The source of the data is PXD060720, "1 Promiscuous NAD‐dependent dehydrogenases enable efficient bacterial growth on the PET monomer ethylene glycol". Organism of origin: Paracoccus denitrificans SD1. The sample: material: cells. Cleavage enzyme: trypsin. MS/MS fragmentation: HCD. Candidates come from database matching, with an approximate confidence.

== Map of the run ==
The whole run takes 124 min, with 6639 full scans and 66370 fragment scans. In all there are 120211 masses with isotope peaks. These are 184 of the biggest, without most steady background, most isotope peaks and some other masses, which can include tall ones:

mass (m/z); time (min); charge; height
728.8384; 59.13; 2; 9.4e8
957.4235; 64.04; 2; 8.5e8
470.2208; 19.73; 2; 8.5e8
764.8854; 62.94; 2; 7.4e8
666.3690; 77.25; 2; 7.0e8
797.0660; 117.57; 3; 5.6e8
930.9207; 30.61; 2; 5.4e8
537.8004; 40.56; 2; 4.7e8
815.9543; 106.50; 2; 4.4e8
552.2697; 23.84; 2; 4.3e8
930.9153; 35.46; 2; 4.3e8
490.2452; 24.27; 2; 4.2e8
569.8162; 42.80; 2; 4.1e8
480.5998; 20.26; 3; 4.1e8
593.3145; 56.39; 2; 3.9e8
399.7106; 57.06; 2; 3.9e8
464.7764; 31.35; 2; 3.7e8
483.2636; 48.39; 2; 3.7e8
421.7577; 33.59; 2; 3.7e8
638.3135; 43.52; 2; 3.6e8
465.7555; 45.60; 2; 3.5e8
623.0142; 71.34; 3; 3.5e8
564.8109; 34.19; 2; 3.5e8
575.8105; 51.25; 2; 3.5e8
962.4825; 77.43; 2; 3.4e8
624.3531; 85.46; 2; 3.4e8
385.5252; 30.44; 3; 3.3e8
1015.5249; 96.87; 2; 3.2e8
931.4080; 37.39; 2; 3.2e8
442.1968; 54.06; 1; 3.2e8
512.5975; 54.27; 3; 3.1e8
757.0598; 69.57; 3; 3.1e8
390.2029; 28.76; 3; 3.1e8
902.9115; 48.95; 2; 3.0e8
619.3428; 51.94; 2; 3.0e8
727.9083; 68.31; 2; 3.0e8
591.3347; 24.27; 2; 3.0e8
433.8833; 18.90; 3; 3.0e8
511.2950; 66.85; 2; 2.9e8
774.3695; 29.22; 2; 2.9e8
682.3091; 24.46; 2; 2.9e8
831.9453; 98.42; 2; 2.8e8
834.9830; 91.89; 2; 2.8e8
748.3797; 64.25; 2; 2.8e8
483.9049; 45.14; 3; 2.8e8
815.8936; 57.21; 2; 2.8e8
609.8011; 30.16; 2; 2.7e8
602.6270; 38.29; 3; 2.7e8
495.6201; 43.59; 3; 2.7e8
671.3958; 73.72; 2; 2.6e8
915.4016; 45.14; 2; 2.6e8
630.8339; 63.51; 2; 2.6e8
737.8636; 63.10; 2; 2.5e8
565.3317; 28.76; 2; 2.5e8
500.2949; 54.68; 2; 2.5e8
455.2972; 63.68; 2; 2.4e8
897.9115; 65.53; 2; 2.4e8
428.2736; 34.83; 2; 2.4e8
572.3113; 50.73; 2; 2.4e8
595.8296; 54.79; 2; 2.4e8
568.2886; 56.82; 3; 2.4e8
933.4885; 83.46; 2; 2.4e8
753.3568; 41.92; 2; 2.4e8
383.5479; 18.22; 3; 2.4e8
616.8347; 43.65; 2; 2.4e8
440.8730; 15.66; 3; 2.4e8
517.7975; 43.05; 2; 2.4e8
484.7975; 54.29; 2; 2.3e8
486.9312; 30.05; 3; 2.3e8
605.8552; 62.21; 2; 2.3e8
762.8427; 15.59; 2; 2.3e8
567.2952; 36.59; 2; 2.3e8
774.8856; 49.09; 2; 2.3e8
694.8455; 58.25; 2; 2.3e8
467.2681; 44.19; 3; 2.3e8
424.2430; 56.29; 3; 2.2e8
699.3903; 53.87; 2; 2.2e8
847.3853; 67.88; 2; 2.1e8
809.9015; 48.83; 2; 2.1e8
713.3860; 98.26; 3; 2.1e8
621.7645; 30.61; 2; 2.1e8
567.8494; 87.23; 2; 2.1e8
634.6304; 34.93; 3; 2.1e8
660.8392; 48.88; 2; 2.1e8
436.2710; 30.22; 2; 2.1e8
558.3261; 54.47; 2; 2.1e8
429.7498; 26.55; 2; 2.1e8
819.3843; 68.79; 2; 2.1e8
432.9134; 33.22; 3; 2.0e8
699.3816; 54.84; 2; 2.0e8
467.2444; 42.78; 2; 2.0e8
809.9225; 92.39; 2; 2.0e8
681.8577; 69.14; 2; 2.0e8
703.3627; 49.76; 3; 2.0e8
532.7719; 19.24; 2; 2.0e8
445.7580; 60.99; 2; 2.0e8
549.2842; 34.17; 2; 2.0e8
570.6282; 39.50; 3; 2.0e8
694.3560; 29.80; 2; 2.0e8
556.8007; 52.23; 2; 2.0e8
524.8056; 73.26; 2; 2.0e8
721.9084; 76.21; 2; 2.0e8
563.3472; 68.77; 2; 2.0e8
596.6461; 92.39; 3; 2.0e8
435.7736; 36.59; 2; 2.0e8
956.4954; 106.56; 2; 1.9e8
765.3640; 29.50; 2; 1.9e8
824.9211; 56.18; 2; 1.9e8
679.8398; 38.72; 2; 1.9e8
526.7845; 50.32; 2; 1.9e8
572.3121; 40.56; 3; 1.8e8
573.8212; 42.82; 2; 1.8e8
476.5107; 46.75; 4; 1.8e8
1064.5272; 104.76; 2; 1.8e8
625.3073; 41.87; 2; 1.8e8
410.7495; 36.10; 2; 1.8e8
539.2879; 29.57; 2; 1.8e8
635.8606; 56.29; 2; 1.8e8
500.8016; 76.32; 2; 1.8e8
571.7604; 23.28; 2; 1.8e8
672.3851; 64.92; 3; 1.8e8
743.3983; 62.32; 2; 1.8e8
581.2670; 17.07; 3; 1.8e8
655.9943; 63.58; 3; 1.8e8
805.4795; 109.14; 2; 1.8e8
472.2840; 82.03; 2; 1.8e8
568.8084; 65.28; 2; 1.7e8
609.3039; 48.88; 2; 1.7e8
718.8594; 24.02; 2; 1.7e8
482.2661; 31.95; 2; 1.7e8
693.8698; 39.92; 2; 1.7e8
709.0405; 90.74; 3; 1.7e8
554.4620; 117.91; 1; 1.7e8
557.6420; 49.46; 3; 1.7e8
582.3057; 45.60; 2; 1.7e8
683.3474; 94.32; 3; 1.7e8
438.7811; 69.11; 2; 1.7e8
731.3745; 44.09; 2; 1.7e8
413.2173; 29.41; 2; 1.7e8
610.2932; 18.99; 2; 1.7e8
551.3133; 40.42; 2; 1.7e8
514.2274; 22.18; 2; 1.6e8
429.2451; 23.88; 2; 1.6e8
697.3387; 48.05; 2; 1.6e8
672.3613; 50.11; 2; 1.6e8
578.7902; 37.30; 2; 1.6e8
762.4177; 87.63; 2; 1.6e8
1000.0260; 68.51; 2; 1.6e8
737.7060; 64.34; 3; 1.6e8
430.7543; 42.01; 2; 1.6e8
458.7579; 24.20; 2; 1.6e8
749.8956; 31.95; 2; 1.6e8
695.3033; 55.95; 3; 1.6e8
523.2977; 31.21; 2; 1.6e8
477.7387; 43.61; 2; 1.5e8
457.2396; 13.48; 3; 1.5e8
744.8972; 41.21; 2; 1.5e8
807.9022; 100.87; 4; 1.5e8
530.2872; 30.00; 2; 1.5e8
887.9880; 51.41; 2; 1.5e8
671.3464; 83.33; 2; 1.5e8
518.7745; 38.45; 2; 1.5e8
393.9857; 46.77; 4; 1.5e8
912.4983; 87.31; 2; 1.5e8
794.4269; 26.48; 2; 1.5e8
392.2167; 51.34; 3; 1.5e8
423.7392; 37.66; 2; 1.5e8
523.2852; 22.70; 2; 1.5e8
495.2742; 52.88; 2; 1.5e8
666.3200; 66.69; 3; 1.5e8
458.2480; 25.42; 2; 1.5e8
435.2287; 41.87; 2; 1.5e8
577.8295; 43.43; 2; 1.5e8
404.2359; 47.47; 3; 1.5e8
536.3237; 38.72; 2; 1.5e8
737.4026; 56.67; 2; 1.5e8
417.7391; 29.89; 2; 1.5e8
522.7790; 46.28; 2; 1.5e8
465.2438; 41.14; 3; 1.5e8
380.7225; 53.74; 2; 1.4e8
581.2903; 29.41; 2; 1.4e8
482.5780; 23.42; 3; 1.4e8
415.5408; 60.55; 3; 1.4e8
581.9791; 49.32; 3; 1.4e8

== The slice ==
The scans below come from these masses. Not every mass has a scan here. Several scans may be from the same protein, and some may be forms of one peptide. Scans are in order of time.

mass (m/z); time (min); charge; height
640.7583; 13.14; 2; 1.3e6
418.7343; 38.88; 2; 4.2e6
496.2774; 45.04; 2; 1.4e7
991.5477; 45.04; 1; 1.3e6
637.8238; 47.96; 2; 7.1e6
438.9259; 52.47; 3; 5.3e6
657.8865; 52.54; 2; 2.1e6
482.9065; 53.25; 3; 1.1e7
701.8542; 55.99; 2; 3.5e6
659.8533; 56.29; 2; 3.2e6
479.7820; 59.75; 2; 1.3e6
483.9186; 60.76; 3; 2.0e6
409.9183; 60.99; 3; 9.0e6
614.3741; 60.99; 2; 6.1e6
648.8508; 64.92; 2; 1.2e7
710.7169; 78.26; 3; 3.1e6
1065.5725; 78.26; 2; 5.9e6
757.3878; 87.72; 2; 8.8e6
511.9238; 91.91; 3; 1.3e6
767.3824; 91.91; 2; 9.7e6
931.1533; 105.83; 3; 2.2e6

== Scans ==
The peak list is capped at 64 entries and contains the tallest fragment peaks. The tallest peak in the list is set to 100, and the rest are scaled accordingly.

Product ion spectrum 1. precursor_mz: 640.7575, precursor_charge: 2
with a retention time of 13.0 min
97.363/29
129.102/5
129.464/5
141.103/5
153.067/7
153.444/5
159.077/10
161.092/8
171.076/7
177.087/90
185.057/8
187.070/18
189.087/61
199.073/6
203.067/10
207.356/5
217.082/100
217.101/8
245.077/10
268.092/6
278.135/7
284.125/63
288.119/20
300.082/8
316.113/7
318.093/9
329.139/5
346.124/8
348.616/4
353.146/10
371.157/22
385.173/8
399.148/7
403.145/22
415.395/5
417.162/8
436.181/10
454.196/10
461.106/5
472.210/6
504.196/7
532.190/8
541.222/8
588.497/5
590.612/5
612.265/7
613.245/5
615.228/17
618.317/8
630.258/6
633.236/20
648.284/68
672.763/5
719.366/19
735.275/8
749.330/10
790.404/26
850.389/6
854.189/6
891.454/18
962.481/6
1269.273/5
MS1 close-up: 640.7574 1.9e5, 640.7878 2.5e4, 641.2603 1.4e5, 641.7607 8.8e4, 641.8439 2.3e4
Peak annotations:
ion	m/z
y2	177.09
y3	278.14
y7	648.28
y8	749.33
b2	217.08
b3	288.12
b4	403.15
b5	532.19
b6	633.24
y2-H2O	159.08
b2-H2O	199.07
b6-H2O	615.23
a2	189.09
a5	504.20
internal DS-H2O	185.06
internal AD	187.07
internal DS	203.07
internal DE	245.08
internal PAD	284.13
internal EAD	316.11
internal DET	346.12
internal PADS	371.16
internal TPAD	385.17
internal ADET	417.16
Shortlist:
  SEADETPADSTSA, secure, 99%
From: Acetyl-coenzyme A carboxylase carboxyl transferase subunit beta (accD, A1B3I5)

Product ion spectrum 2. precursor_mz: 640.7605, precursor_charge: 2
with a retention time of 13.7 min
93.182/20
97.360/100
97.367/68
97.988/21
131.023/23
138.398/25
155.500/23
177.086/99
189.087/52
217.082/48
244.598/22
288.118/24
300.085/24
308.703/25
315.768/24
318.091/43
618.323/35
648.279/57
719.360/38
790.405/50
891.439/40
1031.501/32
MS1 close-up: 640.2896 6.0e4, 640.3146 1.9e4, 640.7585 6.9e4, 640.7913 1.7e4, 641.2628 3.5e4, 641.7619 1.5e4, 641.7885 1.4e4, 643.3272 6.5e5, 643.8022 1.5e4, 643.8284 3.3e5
The same precursor as scan 1. The peaks in common include scan 1's b2, b3, y2 and y7.
Peak annotations:
ion	m/z
y2	177.09
y7	648.28
b2	217.08
b3	288.12
a2	189.09
Shortlist:
  SEADETPADSTSA, probable, 90%
From: Acetyl-coenzyme A carboxylase carboxyl transferase subunit beta (accD, A1B3I5)

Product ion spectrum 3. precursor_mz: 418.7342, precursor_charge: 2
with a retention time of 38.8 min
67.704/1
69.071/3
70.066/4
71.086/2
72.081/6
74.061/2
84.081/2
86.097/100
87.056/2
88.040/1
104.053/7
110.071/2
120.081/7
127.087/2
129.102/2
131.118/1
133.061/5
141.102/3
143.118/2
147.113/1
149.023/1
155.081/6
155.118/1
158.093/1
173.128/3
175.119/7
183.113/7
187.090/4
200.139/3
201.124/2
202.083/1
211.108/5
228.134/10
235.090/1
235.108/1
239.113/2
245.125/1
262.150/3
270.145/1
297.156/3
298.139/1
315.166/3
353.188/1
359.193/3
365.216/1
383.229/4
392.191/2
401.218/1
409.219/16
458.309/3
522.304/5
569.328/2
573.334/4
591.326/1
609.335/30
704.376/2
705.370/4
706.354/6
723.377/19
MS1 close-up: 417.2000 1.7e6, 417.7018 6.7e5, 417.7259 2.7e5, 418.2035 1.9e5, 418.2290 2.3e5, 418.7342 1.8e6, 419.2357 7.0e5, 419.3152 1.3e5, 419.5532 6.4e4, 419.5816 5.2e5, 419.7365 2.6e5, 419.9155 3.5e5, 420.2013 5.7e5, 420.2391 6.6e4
Peak annotations:
ion	m/z
y1	175.12
y2	262.15
y3	409.22
y4	522.30
y5	609.34
y6	723.38
b2	228.13
b3	315.17
y1-NH3	158.09
y2-NH3	245.13
y3-NH3	392.19
y5-H2O	591.33
y6-H2O	705.37
y6-NH3	706.35
y6-H2O++	353.19
b2-NH3	211.11
b3-H2O	297.16
b3-NH3	298.14
a2	200.14
internal SL-CO	173.13
internal SL-H2O	183.11
internal SL	201.12
internal NS	202.08
internal FS	235.11
imm. L/I	86.10
imm. N	87.06
imm. F	120.08
Shortlist:
  INSLFSR, secure, 99%
From: Acetyl-coenzyme A carboxylase carboxyl transferase subunit beta (accD, A1B3I5)

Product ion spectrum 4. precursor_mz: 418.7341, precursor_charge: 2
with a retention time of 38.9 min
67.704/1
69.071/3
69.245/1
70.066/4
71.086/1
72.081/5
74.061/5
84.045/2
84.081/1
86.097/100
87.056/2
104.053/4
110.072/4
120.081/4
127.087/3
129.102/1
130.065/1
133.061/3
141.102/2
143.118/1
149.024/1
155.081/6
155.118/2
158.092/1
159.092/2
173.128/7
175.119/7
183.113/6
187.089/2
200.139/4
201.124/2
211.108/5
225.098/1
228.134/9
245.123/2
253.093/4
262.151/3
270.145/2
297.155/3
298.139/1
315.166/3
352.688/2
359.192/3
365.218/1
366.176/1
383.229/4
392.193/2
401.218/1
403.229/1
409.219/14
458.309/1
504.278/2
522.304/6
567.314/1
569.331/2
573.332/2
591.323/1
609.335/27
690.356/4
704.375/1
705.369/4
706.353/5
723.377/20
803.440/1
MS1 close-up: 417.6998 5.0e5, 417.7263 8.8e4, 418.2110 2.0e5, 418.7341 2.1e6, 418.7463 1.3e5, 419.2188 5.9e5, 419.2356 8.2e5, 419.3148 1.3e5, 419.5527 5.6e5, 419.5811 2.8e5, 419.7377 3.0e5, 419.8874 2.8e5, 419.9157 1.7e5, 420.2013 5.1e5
The same precursor as scan 3 and at about the same time. Recurring here: scan 3's b2, b3, y1, y2, y3, y4, y5 and y6.
Peak annotations:
ion	m/z
y1	175.12
y2	262.15
y3	409.22
y4	522.30
y5	609.34
y6	723.38
b2	228.13
b3	315.17
y1-NH3	158.09
y2-NH3	245.12
y3-NH3	392.19
y5-H2O	591.32
y6-H2O	705.37
y6-NH3	706.35
b2-NH3	211.11
b3-H2O	297.16
b3-NH3	298.14
a2	200.14
internal SL-CO	173.13
internal SL-H2O	183.11
internal SL	201.12
imm. L/I	86.10
imm. N	87.06
imm. F	120.08
Shortlist:
  INSLFSR, secure, 99%
From: Acetyl-coenzyme A carboxylase carboxyl transferase subunit beta (accD, A1B3I5)

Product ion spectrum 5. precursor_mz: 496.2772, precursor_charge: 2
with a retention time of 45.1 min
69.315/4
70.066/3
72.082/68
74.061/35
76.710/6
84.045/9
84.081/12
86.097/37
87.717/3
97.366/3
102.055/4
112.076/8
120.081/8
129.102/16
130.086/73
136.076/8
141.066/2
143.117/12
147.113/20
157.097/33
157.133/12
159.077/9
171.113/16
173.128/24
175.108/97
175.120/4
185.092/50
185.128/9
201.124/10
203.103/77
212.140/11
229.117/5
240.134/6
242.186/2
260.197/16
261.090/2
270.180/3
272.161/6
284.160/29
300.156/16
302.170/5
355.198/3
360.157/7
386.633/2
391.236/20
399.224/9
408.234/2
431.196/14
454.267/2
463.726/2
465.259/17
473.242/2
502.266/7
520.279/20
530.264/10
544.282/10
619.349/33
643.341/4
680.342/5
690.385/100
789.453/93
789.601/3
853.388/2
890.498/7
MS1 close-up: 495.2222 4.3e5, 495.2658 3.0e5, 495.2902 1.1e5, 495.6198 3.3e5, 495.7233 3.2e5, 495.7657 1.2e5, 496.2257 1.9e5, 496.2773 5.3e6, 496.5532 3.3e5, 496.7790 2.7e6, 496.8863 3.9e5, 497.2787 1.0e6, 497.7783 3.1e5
Peak annotations:
ion	m/z
y1	147.11
y2	260.20
y3	391.24
y4	520.28
y5	619.35
y6	690.39
y7	789.45
y8	890.50
b2	203.10
b3	302.17
y1-H2O	129.10
y1-NH3	130.09
y2-H2O	242.19
y4-H2O	502.27
b2-H2O	185.09
b3-H2O	284.16
b4-H2O	355.20
b5-H2O	454.27
a1	74.06
a2	175.11
internal VA-CO	143.12
internal VA	171.11
internal TV-CO	173.13
internal TV	201.12
internal VE	229.12
internal EM	261.09
internal VAV	270.18
internal TVA	272.16
internal AVE	300.16
internal VEM	360.16
internal VAVE	399.22
internal AVEM	431.20
internal VEML	473.24
imm. V	72.08
imm. E-H2O	84.05
imm. K-NH3	84.08
imm. L/I	86.10
imm. E	102.06
Shortlist:
  TTVAVEMLK, secure, 99%
From: Acetyl-coenzyme A carboxylase carboxyl transferase subunit beta (accD, A1B3I5)

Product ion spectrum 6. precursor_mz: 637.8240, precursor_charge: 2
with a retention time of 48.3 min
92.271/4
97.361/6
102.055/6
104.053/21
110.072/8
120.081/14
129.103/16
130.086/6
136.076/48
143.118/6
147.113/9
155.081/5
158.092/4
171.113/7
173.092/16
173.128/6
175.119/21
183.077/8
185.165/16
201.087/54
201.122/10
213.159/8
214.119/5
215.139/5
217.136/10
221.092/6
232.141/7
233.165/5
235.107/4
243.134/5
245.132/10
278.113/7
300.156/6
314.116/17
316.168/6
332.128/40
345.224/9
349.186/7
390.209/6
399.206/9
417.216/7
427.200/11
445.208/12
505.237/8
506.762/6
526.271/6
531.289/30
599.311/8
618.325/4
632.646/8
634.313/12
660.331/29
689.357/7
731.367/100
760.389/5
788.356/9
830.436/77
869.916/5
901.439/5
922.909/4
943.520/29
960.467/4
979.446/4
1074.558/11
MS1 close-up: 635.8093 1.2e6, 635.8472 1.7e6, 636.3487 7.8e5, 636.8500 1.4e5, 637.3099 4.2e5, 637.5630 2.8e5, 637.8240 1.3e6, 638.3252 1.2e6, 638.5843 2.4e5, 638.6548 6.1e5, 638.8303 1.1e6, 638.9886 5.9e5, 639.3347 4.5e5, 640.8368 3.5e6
Peak annotations:
ion	m/z
y1	175.12
y2	232.14
y3	345.22
y5	531.29
y6	660.33
y7	731.37
y8	830.44
y9	943.52
y10	1074.56
b2	201.09
b3	332.13
b4	445.21
y1-NH3	158.09
b2-H2O	183.08
b3-H2O	314.12
b4-H2O	427.20
b5-H2O	526.27
a1	102.06
a2	173.09
a4	417.22
internal VA-CO	143.12
internal VA	171.11
internal LV-CO	185.17
internal LV	213.16
internal EI-CO	215.14
internal ML-CO	217.14
internal EI	243.13
internal ML	245.13
internal VAE	300.16
internal AML	316.17
imm. M	104.05
Shortlist:
  EAMLVAEGEIGR, secure, 99%
From: Acetyl-coenzyme A carboxylase carboxyl transferase subunit beta (accD, A1B3I5)

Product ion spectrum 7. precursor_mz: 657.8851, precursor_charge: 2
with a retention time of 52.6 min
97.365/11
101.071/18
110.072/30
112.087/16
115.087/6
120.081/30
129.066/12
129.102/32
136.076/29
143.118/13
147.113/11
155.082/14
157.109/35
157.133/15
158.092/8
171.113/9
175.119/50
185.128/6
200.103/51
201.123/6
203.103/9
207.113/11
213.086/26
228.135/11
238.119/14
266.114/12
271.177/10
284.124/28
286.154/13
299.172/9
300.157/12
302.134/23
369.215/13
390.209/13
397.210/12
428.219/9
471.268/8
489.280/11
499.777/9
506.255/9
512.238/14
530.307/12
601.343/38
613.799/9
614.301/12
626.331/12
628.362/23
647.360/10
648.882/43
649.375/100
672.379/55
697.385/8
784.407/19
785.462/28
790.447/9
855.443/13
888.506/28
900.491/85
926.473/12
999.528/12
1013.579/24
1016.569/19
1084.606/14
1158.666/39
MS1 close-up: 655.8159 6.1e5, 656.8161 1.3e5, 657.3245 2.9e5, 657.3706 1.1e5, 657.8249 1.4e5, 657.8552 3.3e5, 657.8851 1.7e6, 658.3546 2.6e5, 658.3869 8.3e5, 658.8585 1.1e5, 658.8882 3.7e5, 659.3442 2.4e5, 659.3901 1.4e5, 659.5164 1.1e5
Peak annotations:
ion	m/z
y1	175.12
y12	1158.67
y1-H2O	157.11
y1-NH3	158.09
y3-NH3	286.15
p-H2O++	648.88
p-NH3++	649.38
internal AAG	200.10
imm. R-NH3	112.09
imm. F	120.08
Shortlist:
  RPLVLFSAAGGAR, uncertain, 60%
From: Acetyl-coenzyme A carboxylase carboxyl transferase subunit beta (accD, A1B3I5), if the peptide is right
Apparently also in the isolation window: ETAIDLAANAAVR (2+, m/z 657.85): b3 302.13, y5 530.31, y6 601.34, y7 672.38, y8 785.46, y9 900.49, y10 1013.58, y11 1084.61

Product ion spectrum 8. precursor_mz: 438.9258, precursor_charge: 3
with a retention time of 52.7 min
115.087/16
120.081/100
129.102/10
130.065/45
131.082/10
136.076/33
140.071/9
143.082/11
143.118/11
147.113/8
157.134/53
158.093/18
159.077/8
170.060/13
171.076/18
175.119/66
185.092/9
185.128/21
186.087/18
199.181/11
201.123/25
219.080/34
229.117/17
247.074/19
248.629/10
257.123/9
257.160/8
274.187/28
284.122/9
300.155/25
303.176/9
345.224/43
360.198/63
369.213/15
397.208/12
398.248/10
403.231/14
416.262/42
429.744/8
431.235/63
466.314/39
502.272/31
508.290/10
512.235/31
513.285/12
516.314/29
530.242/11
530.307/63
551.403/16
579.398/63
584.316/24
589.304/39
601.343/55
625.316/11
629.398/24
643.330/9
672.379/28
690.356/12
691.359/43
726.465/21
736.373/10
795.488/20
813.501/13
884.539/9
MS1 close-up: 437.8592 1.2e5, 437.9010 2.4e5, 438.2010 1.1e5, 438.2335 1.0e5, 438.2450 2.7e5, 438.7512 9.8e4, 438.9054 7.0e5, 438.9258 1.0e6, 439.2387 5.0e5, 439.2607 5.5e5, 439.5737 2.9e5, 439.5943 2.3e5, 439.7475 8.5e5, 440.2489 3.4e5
Peak annotations:
ion	m/z
y1	175.12
y3	303.18
y4	360.20
y5	431.24
y6	502.27
y7	589.30
y8	736.37
b4	466.31
b5	579.40
b6	726.47
b7	813.50
b8	884.54
y1-NH3	158.09
b7-H2O	795.49
b7-H2O++	398.25
a5	551.40
internal AGG	186.09
internal AAGG	257.12
imm. F	120.08
Shortlist:
  RPLVLFSAAGGAR, secure, 99%
From: Acetyl-coenzyme A carboxylase carboxyl transferase subunit beta (accD, A1B3I5)

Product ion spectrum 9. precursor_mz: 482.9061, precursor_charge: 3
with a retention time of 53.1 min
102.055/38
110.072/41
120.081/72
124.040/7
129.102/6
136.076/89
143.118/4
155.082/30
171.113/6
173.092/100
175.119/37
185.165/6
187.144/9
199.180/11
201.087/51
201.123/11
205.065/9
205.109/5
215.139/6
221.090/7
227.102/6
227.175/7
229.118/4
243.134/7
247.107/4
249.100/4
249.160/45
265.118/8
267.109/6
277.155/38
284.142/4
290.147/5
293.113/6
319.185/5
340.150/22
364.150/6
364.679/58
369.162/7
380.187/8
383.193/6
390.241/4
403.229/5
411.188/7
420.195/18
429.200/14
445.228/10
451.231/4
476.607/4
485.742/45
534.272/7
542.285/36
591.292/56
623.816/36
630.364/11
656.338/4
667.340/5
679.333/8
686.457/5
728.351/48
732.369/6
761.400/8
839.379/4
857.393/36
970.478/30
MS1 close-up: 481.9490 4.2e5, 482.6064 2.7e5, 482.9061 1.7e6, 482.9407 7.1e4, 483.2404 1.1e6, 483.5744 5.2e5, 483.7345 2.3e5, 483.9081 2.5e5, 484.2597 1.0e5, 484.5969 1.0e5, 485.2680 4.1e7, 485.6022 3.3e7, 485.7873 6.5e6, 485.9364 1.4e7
Peak annotations:
ion	m/z
y1	175.12
y2	290.15
y3	403.23
y4	534.27
y5	591.29
y6	728.35
y6++	364.68
y7	857.39
y7++	429.20
y8	970.48
y8++	485.74
y9++	542.29
y10++	623.82
b2	201.09
b3	364.15
y7-H2O	839.38
y7-H2O++	420.20
y11-H2O++	679.33
a2	173.09
internal LL-CO	199.18
internal LD-CO	201.12
internal LE-CO	215.14
internal LL	227.18
internal LD	229.12
internal LE	243.13
internal EH-H2O	249.10
internal YL-CO	249.16
internal EY-CO	265.12
internal EH	267.11
internal YL	277.16
internal EY	293.11
internal YLL	390.24
imm. E	102.06
imm. H	110.07
imm. Y	136.08
Shortlist:
  AEYLLEHGMLDR, secure, 99%
From: Acetyl-coenzyme A carboxylase carboxyl transferase subunit beta (accD, A1B3I5)

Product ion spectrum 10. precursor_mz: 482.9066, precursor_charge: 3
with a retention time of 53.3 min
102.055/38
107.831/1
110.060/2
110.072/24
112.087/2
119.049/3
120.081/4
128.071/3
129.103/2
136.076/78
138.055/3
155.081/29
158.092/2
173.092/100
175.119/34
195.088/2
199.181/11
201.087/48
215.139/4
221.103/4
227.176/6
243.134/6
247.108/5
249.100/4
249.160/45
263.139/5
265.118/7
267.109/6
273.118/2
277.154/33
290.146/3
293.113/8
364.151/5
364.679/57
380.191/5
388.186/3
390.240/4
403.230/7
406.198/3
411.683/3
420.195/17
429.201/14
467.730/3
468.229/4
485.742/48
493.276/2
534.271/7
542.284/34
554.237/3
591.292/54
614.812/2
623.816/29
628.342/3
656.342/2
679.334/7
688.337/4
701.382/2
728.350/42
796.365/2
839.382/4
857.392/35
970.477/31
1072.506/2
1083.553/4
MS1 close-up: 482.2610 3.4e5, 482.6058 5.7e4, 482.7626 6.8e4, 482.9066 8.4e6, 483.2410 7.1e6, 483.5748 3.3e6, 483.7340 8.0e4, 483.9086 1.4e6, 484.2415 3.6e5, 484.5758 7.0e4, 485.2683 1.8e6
Same precursor as scan 9 and at about the same time. Shared peaks include that scan's y6, y6++, y7, y7++, y8, y8++, y9++ and y10++.
Peak annotations:
ion	m/z
y1	175.12
y2	290.15
y3	403.23
y4	534.27
y5	591.29
y6	728.35
y6++	364.68
y7	857.39
y7++	429.20
y8	970.48
y8++	485.74
y9	1083.55
y9++	542.28
y10++	623.82
y11++	688.34
b2	201.09
b3	364.15
y1-NH3	158.09
y2-NH3	273.12
y7-H2O	839.38
y7-H2O++	420.20
y10-H2O++	614.81
y11-H2O++	679.33
a2	173.09
internal HG	195.09
internal LL-CO	199.18
internal LE-CO	215.14
internal LL	227.18
internal LE	243.13
internal EH-H2O	249.10
internal YL-CO	249.16
internal EY-CO	265.12
internal EH	267.11
internal YL	277.15
internal EY	293.11
internal LEH	380.19
internal EYL-H2O	388.19
internal YLL	390.24
internal EYL	406.20
internal LLEH	493.28
imm. E	102.06
imm. H	110.07
imm. R-NH3	112.09
imm. Y	136.08
Shortlist:
  AEYLLEHGMLDR, secure, 99%
From: Acetyl-coenzyme A carboxylase carboxyl transferase subunit beta (accD, A1B3I5)

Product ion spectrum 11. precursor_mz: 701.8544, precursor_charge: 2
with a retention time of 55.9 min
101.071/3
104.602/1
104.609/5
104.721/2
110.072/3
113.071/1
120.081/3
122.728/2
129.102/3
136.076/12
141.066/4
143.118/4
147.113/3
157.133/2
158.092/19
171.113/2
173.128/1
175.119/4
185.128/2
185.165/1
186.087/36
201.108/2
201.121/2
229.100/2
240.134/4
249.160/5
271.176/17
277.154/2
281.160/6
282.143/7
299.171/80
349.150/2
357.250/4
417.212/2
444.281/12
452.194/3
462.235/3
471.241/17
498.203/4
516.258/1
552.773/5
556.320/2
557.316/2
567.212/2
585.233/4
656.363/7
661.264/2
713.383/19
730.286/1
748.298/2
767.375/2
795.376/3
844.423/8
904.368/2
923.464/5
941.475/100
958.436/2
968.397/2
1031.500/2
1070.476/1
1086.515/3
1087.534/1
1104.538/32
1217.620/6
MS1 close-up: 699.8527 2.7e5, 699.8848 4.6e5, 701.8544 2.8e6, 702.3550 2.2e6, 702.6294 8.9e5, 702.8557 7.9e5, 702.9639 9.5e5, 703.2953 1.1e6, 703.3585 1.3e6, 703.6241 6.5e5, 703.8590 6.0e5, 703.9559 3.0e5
Peak annotations:
ion	m/z
y1	147.11
y3	357.25
y4	444.28
y6	656.36
y7	713.38
y8	844.42
y9	941.48
y9++	471.24
y10	1104.54
y10++	552.77
y11	1217.62
b2	186.09
b3	299.17
b4	462.24
y1-H2O	129.10
y9-H2O	923.46
b3-H2O	281.16
b3-NH3	282.14
a2	158.09
a3	271.18
internal AL-CO	157.13
internal AL	185.13
internal PM	229.10
internal LY-CO	249.16
internal LY	277.15
internal PMGPD	498.20
internal PMGPDS	585.23
imm. Y	136.08
Shortlist:
  NALYPMGPDSPIK, secure, 99%
From: Cytochrome c oxidase subunit 3 (ctaE, P06030)

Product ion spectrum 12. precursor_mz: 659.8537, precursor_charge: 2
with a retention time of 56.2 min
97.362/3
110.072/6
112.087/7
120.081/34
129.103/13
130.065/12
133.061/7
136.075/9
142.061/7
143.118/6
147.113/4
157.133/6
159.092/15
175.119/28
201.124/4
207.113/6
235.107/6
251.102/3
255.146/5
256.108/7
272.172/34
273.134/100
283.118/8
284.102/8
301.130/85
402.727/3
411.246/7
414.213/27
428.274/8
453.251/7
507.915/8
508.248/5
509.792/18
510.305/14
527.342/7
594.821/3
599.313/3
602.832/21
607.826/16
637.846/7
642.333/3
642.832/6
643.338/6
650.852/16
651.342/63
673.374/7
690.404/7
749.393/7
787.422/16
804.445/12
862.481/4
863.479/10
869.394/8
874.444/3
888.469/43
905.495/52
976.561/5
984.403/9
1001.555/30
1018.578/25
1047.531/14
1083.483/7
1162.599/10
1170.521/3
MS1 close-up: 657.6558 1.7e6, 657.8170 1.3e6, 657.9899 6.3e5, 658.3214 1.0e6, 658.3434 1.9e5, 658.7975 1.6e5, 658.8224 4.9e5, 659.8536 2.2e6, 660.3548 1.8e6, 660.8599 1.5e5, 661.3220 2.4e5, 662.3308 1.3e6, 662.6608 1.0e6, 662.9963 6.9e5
Peak annotations:
ion	m/z
y1	175.12
y2	272.17
y3	428.27
y4	527.34
y5	690.40
y6	804.45
y6++	402.73
y7	905.50
y7++	453.25
y8	1018.58
y8++	509.79
y9++	602.83
b2	301.13
b3	414.21
b8	1047.53
y2-NH3	255.15
y3-NH3	411.25
y5-NH3	673.37
y6-NH3	787.42
y7-NH3	888.47
y8-NH3	1001.56
b2-H2O	283.12
b2-NH3	284.10
a2	273.13
p-H2O++	650.85
p-NH3++	651.34
imm. R-NH3	112.09
imm. Y	136.08
imm. W	159.09
Shortlist:
  NWITNYVRPR, secure, 99%
From: Acetyl-coenzyme A carboxylase carboxyl transferase subunit beta (accD, A1B3I5)

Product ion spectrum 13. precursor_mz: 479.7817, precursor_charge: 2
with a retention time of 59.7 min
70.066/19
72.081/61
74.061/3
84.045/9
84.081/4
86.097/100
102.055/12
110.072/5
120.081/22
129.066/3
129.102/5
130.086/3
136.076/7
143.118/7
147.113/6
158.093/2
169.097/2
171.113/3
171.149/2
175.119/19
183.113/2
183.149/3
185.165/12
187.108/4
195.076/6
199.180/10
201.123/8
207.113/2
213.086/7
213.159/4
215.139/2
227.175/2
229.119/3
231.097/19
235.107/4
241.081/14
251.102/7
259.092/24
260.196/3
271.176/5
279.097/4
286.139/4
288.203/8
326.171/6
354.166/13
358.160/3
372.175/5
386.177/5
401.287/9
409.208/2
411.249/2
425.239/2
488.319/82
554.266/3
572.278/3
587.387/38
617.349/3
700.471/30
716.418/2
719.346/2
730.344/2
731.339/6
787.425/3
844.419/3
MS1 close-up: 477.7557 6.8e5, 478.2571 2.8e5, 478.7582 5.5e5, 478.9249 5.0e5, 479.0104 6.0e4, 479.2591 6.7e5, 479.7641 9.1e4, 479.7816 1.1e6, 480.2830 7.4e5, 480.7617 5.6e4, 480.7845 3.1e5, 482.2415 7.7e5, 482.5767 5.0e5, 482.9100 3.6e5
Peak annotations:
ion	m/z
y1	175.12
y2	288.20
y3	401.29
y4	488.32
y5	587.39
y6	700.47
b2	259.09
b3	372.18
y1-NH3	158.09
y2-NH3	271.18
b2-H2O	241.08
b3-H2O	354.17
a1	102.06
a2	231.10
internal VS-H2O	169.10
internal SI-H2O	183.11
internal LV-CO	185.17
internal VS	187.11
internal IL-CO	199.18
internal SI	201.12
internal LV	213.16
internal IL	227.18
imm. V	72.08
imm. E-H2O	84.05
imm. L/I	86.10
Shortlist:
  EELVSILR, secure, 99%
From: Acetyl-coenzyme A carboxylase carboxyl transferase subunit beta (accD, A1B3I5)
Apparently also in the isolation window: RGGDVSFVVEELK (3+, m/z 478.92): y1 147.11, y2 260.20, b4 386.18, b6 572.28, y5 617.35, y6 716.42, b7 719.35

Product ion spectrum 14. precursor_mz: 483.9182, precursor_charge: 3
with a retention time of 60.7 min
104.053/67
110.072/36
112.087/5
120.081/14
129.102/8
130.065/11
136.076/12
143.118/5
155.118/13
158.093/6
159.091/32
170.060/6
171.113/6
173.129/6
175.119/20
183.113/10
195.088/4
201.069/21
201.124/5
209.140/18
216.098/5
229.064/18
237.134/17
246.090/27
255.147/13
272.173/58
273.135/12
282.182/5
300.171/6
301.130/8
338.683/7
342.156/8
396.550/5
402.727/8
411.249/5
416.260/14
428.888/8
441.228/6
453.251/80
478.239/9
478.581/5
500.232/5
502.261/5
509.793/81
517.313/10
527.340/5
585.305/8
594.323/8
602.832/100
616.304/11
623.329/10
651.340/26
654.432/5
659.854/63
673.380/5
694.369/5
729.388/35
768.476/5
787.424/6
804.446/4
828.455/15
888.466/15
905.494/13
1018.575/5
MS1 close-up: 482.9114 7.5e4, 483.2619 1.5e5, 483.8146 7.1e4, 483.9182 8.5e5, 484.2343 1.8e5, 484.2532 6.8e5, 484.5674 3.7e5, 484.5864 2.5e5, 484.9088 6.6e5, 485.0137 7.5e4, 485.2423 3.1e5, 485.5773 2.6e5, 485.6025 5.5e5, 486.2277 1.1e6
Relative to scan 12, this peptide measures about 131.04 Da heavier. Shared peaks include that scan's y4, y6, y6++, y7, y7++, y8, y8++ and y9++.
Peak annotations:
ion	m/z
y1	175.12
y2	272.17
y4	527.34
y6	804.45
y6++	402.73
y7	905.49
y7++	453.25
y8	1018.58
y8++	509.79
y9++	602.83
y10++	659.85
b2	246.09
y1-NH3	158.09
y2-NH3	255.15
y3-NH3	411.25
y5-NH3	673.38
y6-NH3	787.42
y7-NH3	888.47
y9-NH3++	594.32
y10-NH3++	651.34
b2-NH3	229.06
p-NH3+++	478.24
internal TN	216.10
internal NW-CO	273.14
internal WI	300.17
internal NW	301.13
imm. M	104.05
imm. R-NH3	112.09
imm. Y	136.08
imm. W	159.09
Shortlist:
  MNWITNYVRPR, secure, 99%
From: Acetyl-coenzyme A carboxylase carboxyl transferase subunit beta (accD, A1B3I5)

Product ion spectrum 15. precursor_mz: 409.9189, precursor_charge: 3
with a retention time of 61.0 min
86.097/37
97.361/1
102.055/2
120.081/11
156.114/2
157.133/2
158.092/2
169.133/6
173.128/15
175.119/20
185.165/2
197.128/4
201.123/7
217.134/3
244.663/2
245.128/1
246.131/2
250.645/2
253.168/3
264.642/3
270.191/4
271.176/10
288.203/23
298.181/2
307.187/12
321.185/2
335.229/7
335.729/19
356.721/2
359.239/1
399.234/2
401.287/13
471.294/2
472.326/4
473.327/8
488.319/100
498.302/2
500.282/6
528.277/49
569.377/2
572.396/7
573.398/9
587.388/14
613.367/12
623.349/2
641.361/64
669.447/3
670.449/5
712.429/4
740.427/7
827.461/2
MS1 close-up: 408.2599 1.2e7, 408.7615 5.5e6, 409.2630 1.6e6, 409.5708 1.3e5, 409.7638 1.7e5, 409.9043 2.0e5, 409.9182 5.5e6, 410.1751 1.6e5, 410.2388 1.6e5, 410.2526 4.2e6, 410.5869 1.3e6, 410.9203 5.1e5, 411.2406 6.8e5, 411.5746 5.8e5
Relative to scan 13, the neutral mass is about 269.19 Da heavier. The peaks in common include scan 13's y1, y2, y3, y4 and y5. Shifted by that mass: that scan's b2 to 528.28 (b4 here), b3 to 641.36 (b5 here).
Peak annotations:
ion	m/z
y1	175.12
y2	288.20
y3	401.29
y4	488.32
y4++	244.66
y5	587.39
b2	270.19
b3	399.23
b4	528.28
b4++	264.64
b5	641.36
b5++	321.19
b6	740.43
b7	827.46
y1-NH3	158.09
y2-NH3	271.18
y4-NH3	471.29
y5-H2O	569.38
b2-NH3	253.17
b5-H2O	623.35
a4	500.28
a5	613.37
internal SI-CO	173.13
internal SI	201.12
imm. L/I	86.10
imm. E	102.06
Shortlist:
  LREELVSILR, secure, 99%
From: Acetyl-coenzyme A carboxylase carboxyl transferase subunit beta (accD, A1B3I5)

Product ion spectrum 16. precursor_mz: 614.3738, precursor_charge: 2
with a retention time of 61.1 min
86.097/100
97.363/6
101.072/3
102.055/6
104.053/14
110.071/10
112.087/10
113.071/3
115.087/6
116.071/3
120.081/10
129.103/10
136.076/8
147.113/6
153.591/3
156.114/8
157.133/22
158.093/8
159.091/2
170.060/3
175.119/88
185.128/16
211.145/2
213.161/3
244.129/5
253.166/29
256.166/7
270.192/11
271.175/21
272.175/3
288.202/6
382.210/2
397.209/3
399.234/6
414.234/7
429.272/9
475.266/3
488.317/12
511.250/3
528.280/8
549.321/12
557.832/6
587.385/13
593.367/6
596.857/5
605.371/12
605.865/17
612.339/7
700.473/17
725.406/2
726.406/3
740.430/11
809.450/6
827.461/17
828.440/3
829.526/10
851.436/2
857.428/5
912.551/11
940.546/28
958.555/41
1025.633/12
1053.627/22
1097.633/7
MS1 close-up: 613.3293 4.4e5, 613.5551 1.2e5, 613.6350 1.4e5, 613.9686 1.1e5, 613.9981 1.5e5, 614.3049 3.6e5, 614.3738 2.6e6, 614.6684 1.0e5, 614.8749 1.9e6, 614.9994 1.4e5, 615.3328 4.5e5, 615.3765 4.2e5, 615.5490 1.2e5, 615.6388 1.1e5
Same neutral mass as scan 15, in a different charge state and at about the same time. Recurring here: scan 15's b3, b4, b6, b7, y1, y2, y4 and y5.
Peak annotations:
ion	m/z
y1	175.12
y2	288.20
y4	488.32
y5	587.39
y6	700.47
y8	958.56
y9++	557.83
b2	270.19
b3	399.23
b4	528.28
b6	740.43
b7	827.46
b7++	414.23
b8	940.55
b9	1053.63
y1-NH3	158.09
y2-NH3	271.18
y9-NH3	1097.63
y9-NH3++	549.32
b2-NH3	253.17
b3-NH3	382.21
b4-NH3	511.25
b7-H2O	809.45
a8	912.55
a9	1025.63
p-H2O++	605.37
p-NH3++	605.87
internal LV	213.16
imm. L/I	86.10
imm. E	102.06
imm. R-NH3	112.09
Shortlist:
  LREELVSILR, secure, 99%
From: Acetyl-coenzyme A carboxylase carboxyl transferase subunit beta (accD, A1B3I5)

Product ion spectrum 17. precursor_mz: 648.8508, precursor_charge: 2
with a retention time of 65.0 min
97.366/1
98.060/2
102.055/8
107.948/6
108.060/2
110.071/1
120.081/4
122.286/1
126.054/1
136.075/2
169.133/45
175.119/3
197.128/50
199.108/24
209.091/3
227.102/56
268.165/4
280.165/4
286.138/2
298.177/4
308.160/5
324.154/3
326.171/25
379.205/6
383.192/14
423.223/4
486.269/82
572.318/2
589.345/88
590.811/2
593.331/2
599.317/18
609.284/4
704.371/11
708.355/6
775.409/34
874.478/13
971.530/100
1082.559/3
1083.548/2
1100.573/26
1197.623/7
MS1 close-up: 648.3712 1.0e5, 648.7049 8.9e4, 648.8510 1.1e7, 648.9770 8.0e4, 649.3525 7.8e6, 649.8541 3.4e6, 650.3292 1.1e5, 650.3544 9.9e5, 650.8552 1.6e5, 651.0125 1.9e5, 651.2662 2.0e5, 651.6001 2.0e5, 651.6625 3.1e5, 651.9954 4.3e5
Peak annotations:
ion	m/z
y1	175.12
y3	379.21
y5	589.35
y6	704.37
y7	775.41
y8	874.48
y9	971.53
y9++	486.27
y10	1100.57
y11	1197.62
y11++	599.32
b2	197.13
b3	326.17
b4	423.22
b6	593.33
b7	708.36
y5-NH3	572.32
y10-H2O	1082.56
y10-NH3	1083.55
b3-H2O	308.16
a2	169.13
a3	298.18
internal PE-CO	199.11
internal PE-H2O	209.09
internal PE	227.10
internal PVA	268.17
internal VAD	286.14
internal PEP	324.15
internal PVAD	383.19
internal PEPVAD	609.28
imm. E	102.06
imm. F	120.08
Shortlist:
  VPEPVADPLGFR, secure, 99%
From: Acetyl-coenzyme A carboxylase carboxyl transferase subunit beta (accD, A1B3I5)

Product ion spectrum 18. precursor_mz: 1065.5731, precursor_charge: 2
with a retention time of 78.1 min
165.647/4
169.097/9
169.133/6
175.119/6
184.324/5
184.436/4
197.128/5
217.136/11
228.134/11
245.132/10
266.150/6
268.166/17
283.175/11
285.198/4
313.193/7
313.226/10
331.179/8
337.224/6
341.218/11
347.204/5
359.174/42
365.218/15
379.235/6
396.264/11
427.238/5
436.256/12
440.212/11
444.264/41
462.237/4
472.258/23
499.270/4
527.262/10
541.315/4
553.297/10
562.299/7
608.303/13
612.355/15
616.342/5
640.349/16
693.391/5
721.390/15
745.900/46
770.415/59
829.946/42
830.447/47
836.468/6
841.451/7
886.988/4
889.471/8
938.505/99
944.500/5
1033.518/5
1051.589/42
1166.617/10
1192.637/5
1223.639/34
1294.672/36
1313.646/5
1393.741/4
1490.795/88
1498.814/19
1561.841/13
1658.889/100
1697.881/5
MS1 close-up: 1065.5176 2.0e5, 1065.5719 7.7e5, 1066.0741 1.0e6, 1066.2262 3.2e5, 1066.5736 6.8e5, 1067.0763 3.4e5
Peak annotations:
ion	m/z
y1	175.12
y3	347.20
y6	616.34
y8	770.42
y9	841.45
y10	938.51
y11	1051.59
y12	1166.62
y13	1223.64
y14	1294.67
y15	1393.74
y16	1490.80
y16++	745.90
y17	1561.84
y18	1658.89
y18++	829.95
b2	245.13
b4	359.17
b5	472.26
b7	640.35
b9	836.47
b13	1192.64
a2	217.14
a4	331.18
a5	444.26
a7	612.36
internal PA	169.10
internal PV-CO	169.13
internal PV	197.13
internal LGG	228.13
internal PAP	266.15
internal GLP	268.17
internal LGGL	341.22
internal PAPV	365.22
internal LPAP	379.24
internal PAPVA	436.26
internal PVAGD	440.21
internal PVAGDL	553.30
y18++ iso1	830.45
Shortlist:
  MLGGLPAPVAGDLPAPGPTATAR, secure, 99%
From: Acetyl-coenzyme A carboxylase carboxyl transferase subunit beta (accD, A1B3I5)

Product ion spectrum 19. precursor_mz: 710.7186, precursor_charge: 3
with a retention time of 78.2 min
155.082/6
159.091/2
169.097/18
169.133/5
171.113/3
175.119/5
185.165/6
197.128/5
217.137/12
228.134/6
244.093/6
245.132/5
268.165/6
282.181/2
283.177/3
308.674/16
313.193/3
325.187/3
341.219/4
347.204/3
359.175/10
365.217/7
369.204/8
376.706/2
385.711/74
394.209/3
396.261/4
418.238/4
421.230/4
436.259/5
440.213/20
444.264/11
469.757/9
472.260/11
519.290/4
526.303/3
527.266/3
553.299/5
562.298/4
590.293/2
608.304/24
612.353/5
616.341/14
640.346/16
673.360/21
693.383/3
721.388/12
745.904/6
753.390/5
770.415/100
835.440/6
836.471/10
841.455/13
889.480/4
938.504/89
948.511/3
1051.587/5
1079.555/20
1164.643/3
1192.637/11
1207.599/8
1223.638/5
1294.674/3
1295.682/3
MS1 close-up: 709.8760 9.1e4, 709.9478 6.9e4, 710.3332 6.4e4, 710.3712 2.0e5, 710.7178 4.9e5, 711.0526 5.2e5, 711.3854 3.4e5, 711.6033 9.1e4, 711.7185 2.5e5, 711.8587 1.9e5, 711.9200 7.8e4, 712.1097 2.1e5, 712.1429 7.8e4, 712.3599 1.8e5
Same neutral mass as scan 18, at another charge and at about the same time. Recurring here: scan 18's y6, y8, y9, y10, y11, y13, y14 and y16++.
Peak annotations:
ion	m/z
y1	175.12
y3	347.20
y4	418.24
y5	519.29
y6	616.34
y6++	308.67
y7	673.36
y8	770.42
y8++	385.71
y9	841.46
y9++	421.23
y10	938.50
y10++	469.76
y11	1051.59
y11++	526.30
y13	1223.64
y14	1294.67
y16++	745.90
b2	245.13
b4	359.18
b5	472.26
b7	640.35
b9	836.47
b12	1079.56
b13	1192.64
y8-NH3	753.39
y8-H2O++	376.71
a2	217.14
a5	444.26
a7	612.35
a13	1164.64
internal PG	155.08
internal PA	169.10
internal PV-CO	169.13
internal LG	171.11
internal PV	197.13
internal LGG	228.13
internal AGD	244.09
internal GLP	268.17
internal LPA	282.18
internal GGLP	325.19
internal LGGL	341.22
internal PAPV	365.22
internal PAPVA	436.26
internal PVAGD	440.21
internal PVAGDL	553.30
y14 iso1	1295.68
Shortlist:
  MLGGLPAPVAGDLPAPGPTATAR, secure, 99%
From: Acetyl-coenzyme A carboxylase carboxyl transferase subunit beta (accD, A1B3I5)

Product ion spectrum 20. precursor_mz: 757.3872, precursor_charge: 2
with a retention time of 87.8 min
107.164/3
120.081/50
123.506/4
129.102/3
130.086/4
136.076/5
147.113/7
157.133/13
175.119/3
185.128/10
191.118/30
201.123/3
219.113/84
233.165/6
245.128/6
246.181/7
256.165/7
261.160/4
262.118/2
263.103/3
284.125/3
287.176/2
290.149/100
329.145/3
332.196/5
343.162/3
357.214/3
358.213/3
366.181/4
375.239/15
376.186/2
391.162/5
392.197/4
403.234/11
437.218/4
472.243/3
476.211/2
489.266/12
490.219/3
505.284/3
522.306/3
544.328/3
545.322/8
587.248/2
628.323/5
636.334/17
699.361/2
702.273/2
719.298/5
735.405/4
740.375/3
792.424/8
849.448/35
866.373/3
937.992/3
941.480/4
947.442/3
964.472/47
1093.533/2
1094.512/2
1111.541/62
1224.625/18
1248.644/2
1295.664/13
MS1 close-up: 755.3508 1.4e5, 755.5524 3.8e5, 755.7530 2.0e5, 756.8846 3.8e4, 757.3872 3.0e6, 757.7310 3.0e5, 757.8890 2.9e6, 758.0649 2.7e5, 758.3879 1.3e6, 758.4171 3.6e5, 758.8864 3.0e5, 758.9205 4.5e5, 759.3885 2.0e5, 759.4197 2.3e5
Peak annotations:
ion	m/z
y1	147.11
y2	246.18
y4	489.27
y5	636.33
y6	735.41
y7	792.42
y8	849.45
y9	964.47
y10	1111.54
y11	1224.63
y12	1295.66
b2	219.11
b3	290.15
b4	403.23
y1-H2O	129.10
y1-NH3	130.09
y3-H2O	357.21
y4-NH3	472.24
y9-NH3	947.44
y10-H2O	1093.53
y10-NH3	1094.51
a2	191.12
a4	375.24
internal AL-CO	157.13
internal AL	185.13
internal LF-CO	233.17
internal AAL	256.17
internal LF	261.16
internal FN	262.12
internal FD	263.10
internal DGGV	329.15
internal ALF	332.20
internal NEV	343.16
internal LFD	376.19
internal FNE	391.16
imm. F	120.08
Shortlist:
  FAALFDGGVFNEVK, secure, 99%
From: Acetyl-coenzyme A carboxylase carboxyl transferase subunit beta (accD, A1B3I5)

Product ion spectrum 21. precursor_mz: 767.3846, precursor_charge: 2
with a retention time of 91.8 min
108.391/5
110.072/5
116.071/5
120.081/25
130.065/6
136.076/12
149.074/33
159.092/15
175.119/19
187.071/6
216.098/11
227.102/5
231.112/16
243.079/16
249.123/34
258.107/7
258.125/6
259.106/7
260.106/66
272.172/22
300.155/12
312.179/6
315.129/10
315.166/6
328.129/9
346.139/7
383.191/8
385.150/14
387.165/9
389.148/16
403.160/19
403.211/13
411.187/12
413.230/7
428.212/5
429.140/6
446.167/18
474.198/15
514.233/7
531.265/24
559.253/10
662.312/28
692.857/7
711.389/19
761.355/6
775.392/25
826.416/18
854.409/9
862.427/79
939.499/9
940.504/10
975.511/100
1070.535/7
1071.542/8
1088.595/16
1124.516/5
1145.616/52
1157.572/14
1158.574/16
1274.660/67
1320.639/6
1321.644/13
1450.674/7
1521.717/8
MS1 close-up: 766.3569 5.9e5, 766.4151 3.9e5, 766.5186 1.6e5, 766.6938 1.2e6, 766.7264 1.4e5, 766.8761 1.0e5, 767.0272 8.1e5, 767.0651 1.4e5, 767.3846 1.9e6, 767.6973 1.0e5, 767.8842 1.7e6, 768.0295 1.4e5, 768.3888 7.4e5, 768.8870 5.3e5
Peak annotations:
ion	m/z
y1	175.12
y2	272.17
y3	403.21
y4	531.27
y5	662.31
y6	775.39
y7	862.43
y8	975.51
y9	1088.60
y10	1145.62
y11	1274.66
b2	260.11
b3	389.15
b4	446.17
b5	559.25
y12-H2O++	692.86
b2-NH3	243.08
b4-NH3	429.14
internal EG	187.07
internal QE	258.11
internal EGI	300.16
internal QEG	315.13
internal QEGI	428.21
Shortlist:
  MQEGILSLMQMPR, secure, 99%
From: Acetyl-coenzyme A carboxylase carboxyl transferase subunit beta (accD, A1B3I5)
Apparently also in the isolation window: EFSGAVWAEYSMLDGQLTHR (3+, m/z 766.36): y2 312.18, y6 711.39, y7 826.42, y8 939.50, y9 1070.54, y10 1157.57, y11 1320.64

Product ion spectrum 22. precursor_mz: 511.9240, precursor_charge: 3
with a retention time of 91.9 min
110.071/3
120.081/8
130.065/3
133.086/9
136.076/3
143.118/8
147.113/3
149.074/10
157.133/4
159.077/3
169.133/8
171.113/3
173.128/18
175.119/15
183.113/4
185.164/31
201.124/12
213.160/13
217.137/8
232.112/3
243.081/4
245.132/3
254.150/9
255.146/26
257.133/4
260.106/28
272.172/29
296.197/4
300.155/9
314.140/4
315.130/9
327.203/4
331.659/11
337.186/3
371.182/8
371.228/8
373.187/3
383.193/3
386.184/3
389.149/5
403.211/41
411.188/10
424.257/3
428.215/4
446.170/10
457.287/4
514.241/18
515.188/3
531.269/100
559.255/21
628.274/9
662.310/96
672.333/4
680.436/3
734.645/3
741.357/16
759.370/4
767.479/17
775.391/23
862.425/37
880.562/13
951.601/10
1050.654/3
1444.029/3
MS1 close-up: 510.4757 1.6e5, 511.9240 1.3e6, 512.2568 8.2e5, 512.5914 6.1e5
Same neutral mass as scan 21, at another charge and at about the same time. Recurring here: that scan's b5, y1, y2, y3, y4, y5, y6 and y7.
Peak annotations:
ion	m/z
y1	175.12
y2	272.17
y3	403.21
y4	531.27
y5	662.31
y5++	331.66
y6	775.39
y7	862.43
b2	260.11
b3	389.15
b4	446.17
b5	559.26
b6	672.33
b7	759.37
y2-NH3	255.15
y3-NH3	386.18
y4-NH3	514.24
b2-NH3	243.08
b7-H2O	741.36
a2	232.11
internal GI-CO	143.12
internal GI	171.11
internal LS-CO	173.13
internal LS-H2O	183.11
internal LS	201.12
internal LM-CO	217.14
internal LM	245.13
internal EGI	300.16
internal QEG	315.13
internal GILS	371.23
internal LMQ	373.19
internal QEGI	428.22
Shortlist:
  MQEGILSLMQMPR, secure, 99%
From: Acetyl-coenzyme A carboxylase carboxyl transferase subunit beta (accD, A1B3I5)

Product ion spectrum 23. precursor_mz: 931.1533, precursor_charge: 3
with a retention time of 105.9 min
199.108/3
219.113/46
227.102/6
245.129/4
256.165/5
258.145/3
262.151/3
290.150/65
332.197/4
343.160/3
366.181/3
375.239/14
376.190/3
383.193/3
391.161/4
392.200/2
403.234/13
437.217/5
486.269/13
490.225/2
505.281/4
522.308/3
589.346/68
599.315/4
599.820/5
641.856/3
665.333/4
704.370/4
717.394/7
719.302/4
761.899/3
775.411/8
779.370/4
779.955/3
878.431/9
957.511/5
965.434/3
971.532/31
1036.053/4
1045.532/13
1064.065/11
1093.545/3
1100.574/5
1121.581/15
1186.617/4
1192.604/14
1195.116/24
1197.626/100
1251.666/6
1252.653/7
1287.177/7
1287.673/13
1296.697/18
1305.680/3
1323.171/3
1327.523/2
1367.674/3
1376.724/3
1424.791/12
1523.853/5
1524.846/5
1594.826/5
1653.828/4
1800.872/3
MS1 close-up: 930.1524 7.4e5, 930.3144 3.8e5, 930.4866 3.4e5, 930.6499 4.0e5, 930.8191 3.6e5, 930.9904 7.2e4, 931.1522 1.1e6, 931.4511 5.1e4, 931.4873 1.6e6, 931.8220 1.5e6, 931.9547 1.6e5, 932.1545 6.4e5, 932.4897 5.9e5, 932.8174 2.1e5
Compared with scan 20, this peptide measures about 1277.68 Da heavier. The peaks in common include that scan's b2, b3 and b4. Moved by the same mass: that scan's y1 to 1424.79 (y13 here), y2 to 1523.85 (y14 here).
Peak annotations:
ion	m/z
y5	589.35
y6	704.37
y7	775.41
y9	971.53
y9++	486.27
y10	1100.57
y11	1197.63
y11++	599.32
y12	1296.70
y13	1424.79
y14	1523.85
y17++	957.51
y20++	1064.07
y21++	1121.58
y22++	1195.12
y23++	1251.67
y24++	1287.18
b2	219.11
b3	290.15
b4	403.23
b6	665.33
b8	779.37
b13	1367.67
b15	1594.83
b21-NH3++	1093.55
a3	262.15
a4	375.24
internal PE-CO	199.11
internal PE	227.10
internal AAL	256.17
internal ALF	332.20
internal NEV	343.16
internal LFD	376.19
internal PVAD	383.19
internal FNE	391.16
y11++ iso1	599.82
y24++ iso1	1287.67
y14 iso1	1524.85
Shortlist:
  FAALFDGGVFNEVKVPEPVADPLGFR, secure, 99%
From: Acetyl-coenzyme A carboxylase carboxyl transferase subunit beta (accD, A1B3I5)

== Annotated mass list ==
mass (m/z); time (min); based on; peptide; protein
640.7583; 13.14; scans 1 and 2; SEADETPADSTSA; accD
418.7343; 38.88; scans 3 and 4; INSLFSR; accD
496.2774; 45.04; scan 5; TTVAVEMLK; accD
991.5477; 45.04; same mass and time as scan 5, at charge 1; TTVAVEMLK; accD
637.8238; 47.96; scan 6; EAMLVAEGEIGR; accD
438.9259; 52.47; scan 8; RPLVLFSAAGGAR; accD
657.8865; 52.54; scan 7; RPLVLFSAAGGAR (uncertain); accD, if the peptide is right
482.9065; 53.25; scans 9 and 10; AEYLLEHGMLDR; accD
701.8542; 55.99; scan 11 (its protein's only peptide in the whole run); NALYPMGPDSPIK; ctaE (rests on one peptide)
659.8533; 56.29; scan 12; NWITNYVRPR; accD
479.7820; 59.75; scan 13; EELVSILR; accD
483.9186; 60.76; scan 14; MNWITNYVRPR; accD
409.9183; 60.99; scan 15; LREELVSILR; accD
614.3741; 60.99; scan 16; LREELVSILR; accD
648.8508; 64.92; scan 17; VPEPVADPLGFR; accD
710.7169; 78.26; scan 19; MLGGLPAPVAGDLPAPGPTATAR; accD
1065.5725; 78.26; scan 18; MLGGLPAPVAGDLPAPGPTATAR; accD
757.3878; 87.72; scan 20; FAALFDGGVFNEVK; accD
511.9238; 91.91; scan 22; MQEGILSLMQMPR; accD
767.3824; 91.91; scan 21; MQEGILSLMQMPR; accD
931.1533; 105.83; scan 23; FAALFDGGVFNEVKVPEPVADPLGFR; accD

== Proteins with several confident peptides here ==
- Scans 1, 2, 3, 4, 5, 6, 8, 9, 10, 12, 13, 14, 15, 16, 17, 18, 19, 20, 21, 22 and 23: 15 peptides of Acetyl-coenzyme A carboxylase carboxyl transferase subunit beta (accD, A1B3I5). These scans cover residues 1-18, 63-88, 108-119, 156-190, 250-261 and 268-313 of its 313 residues. Scan 7 may belong here too.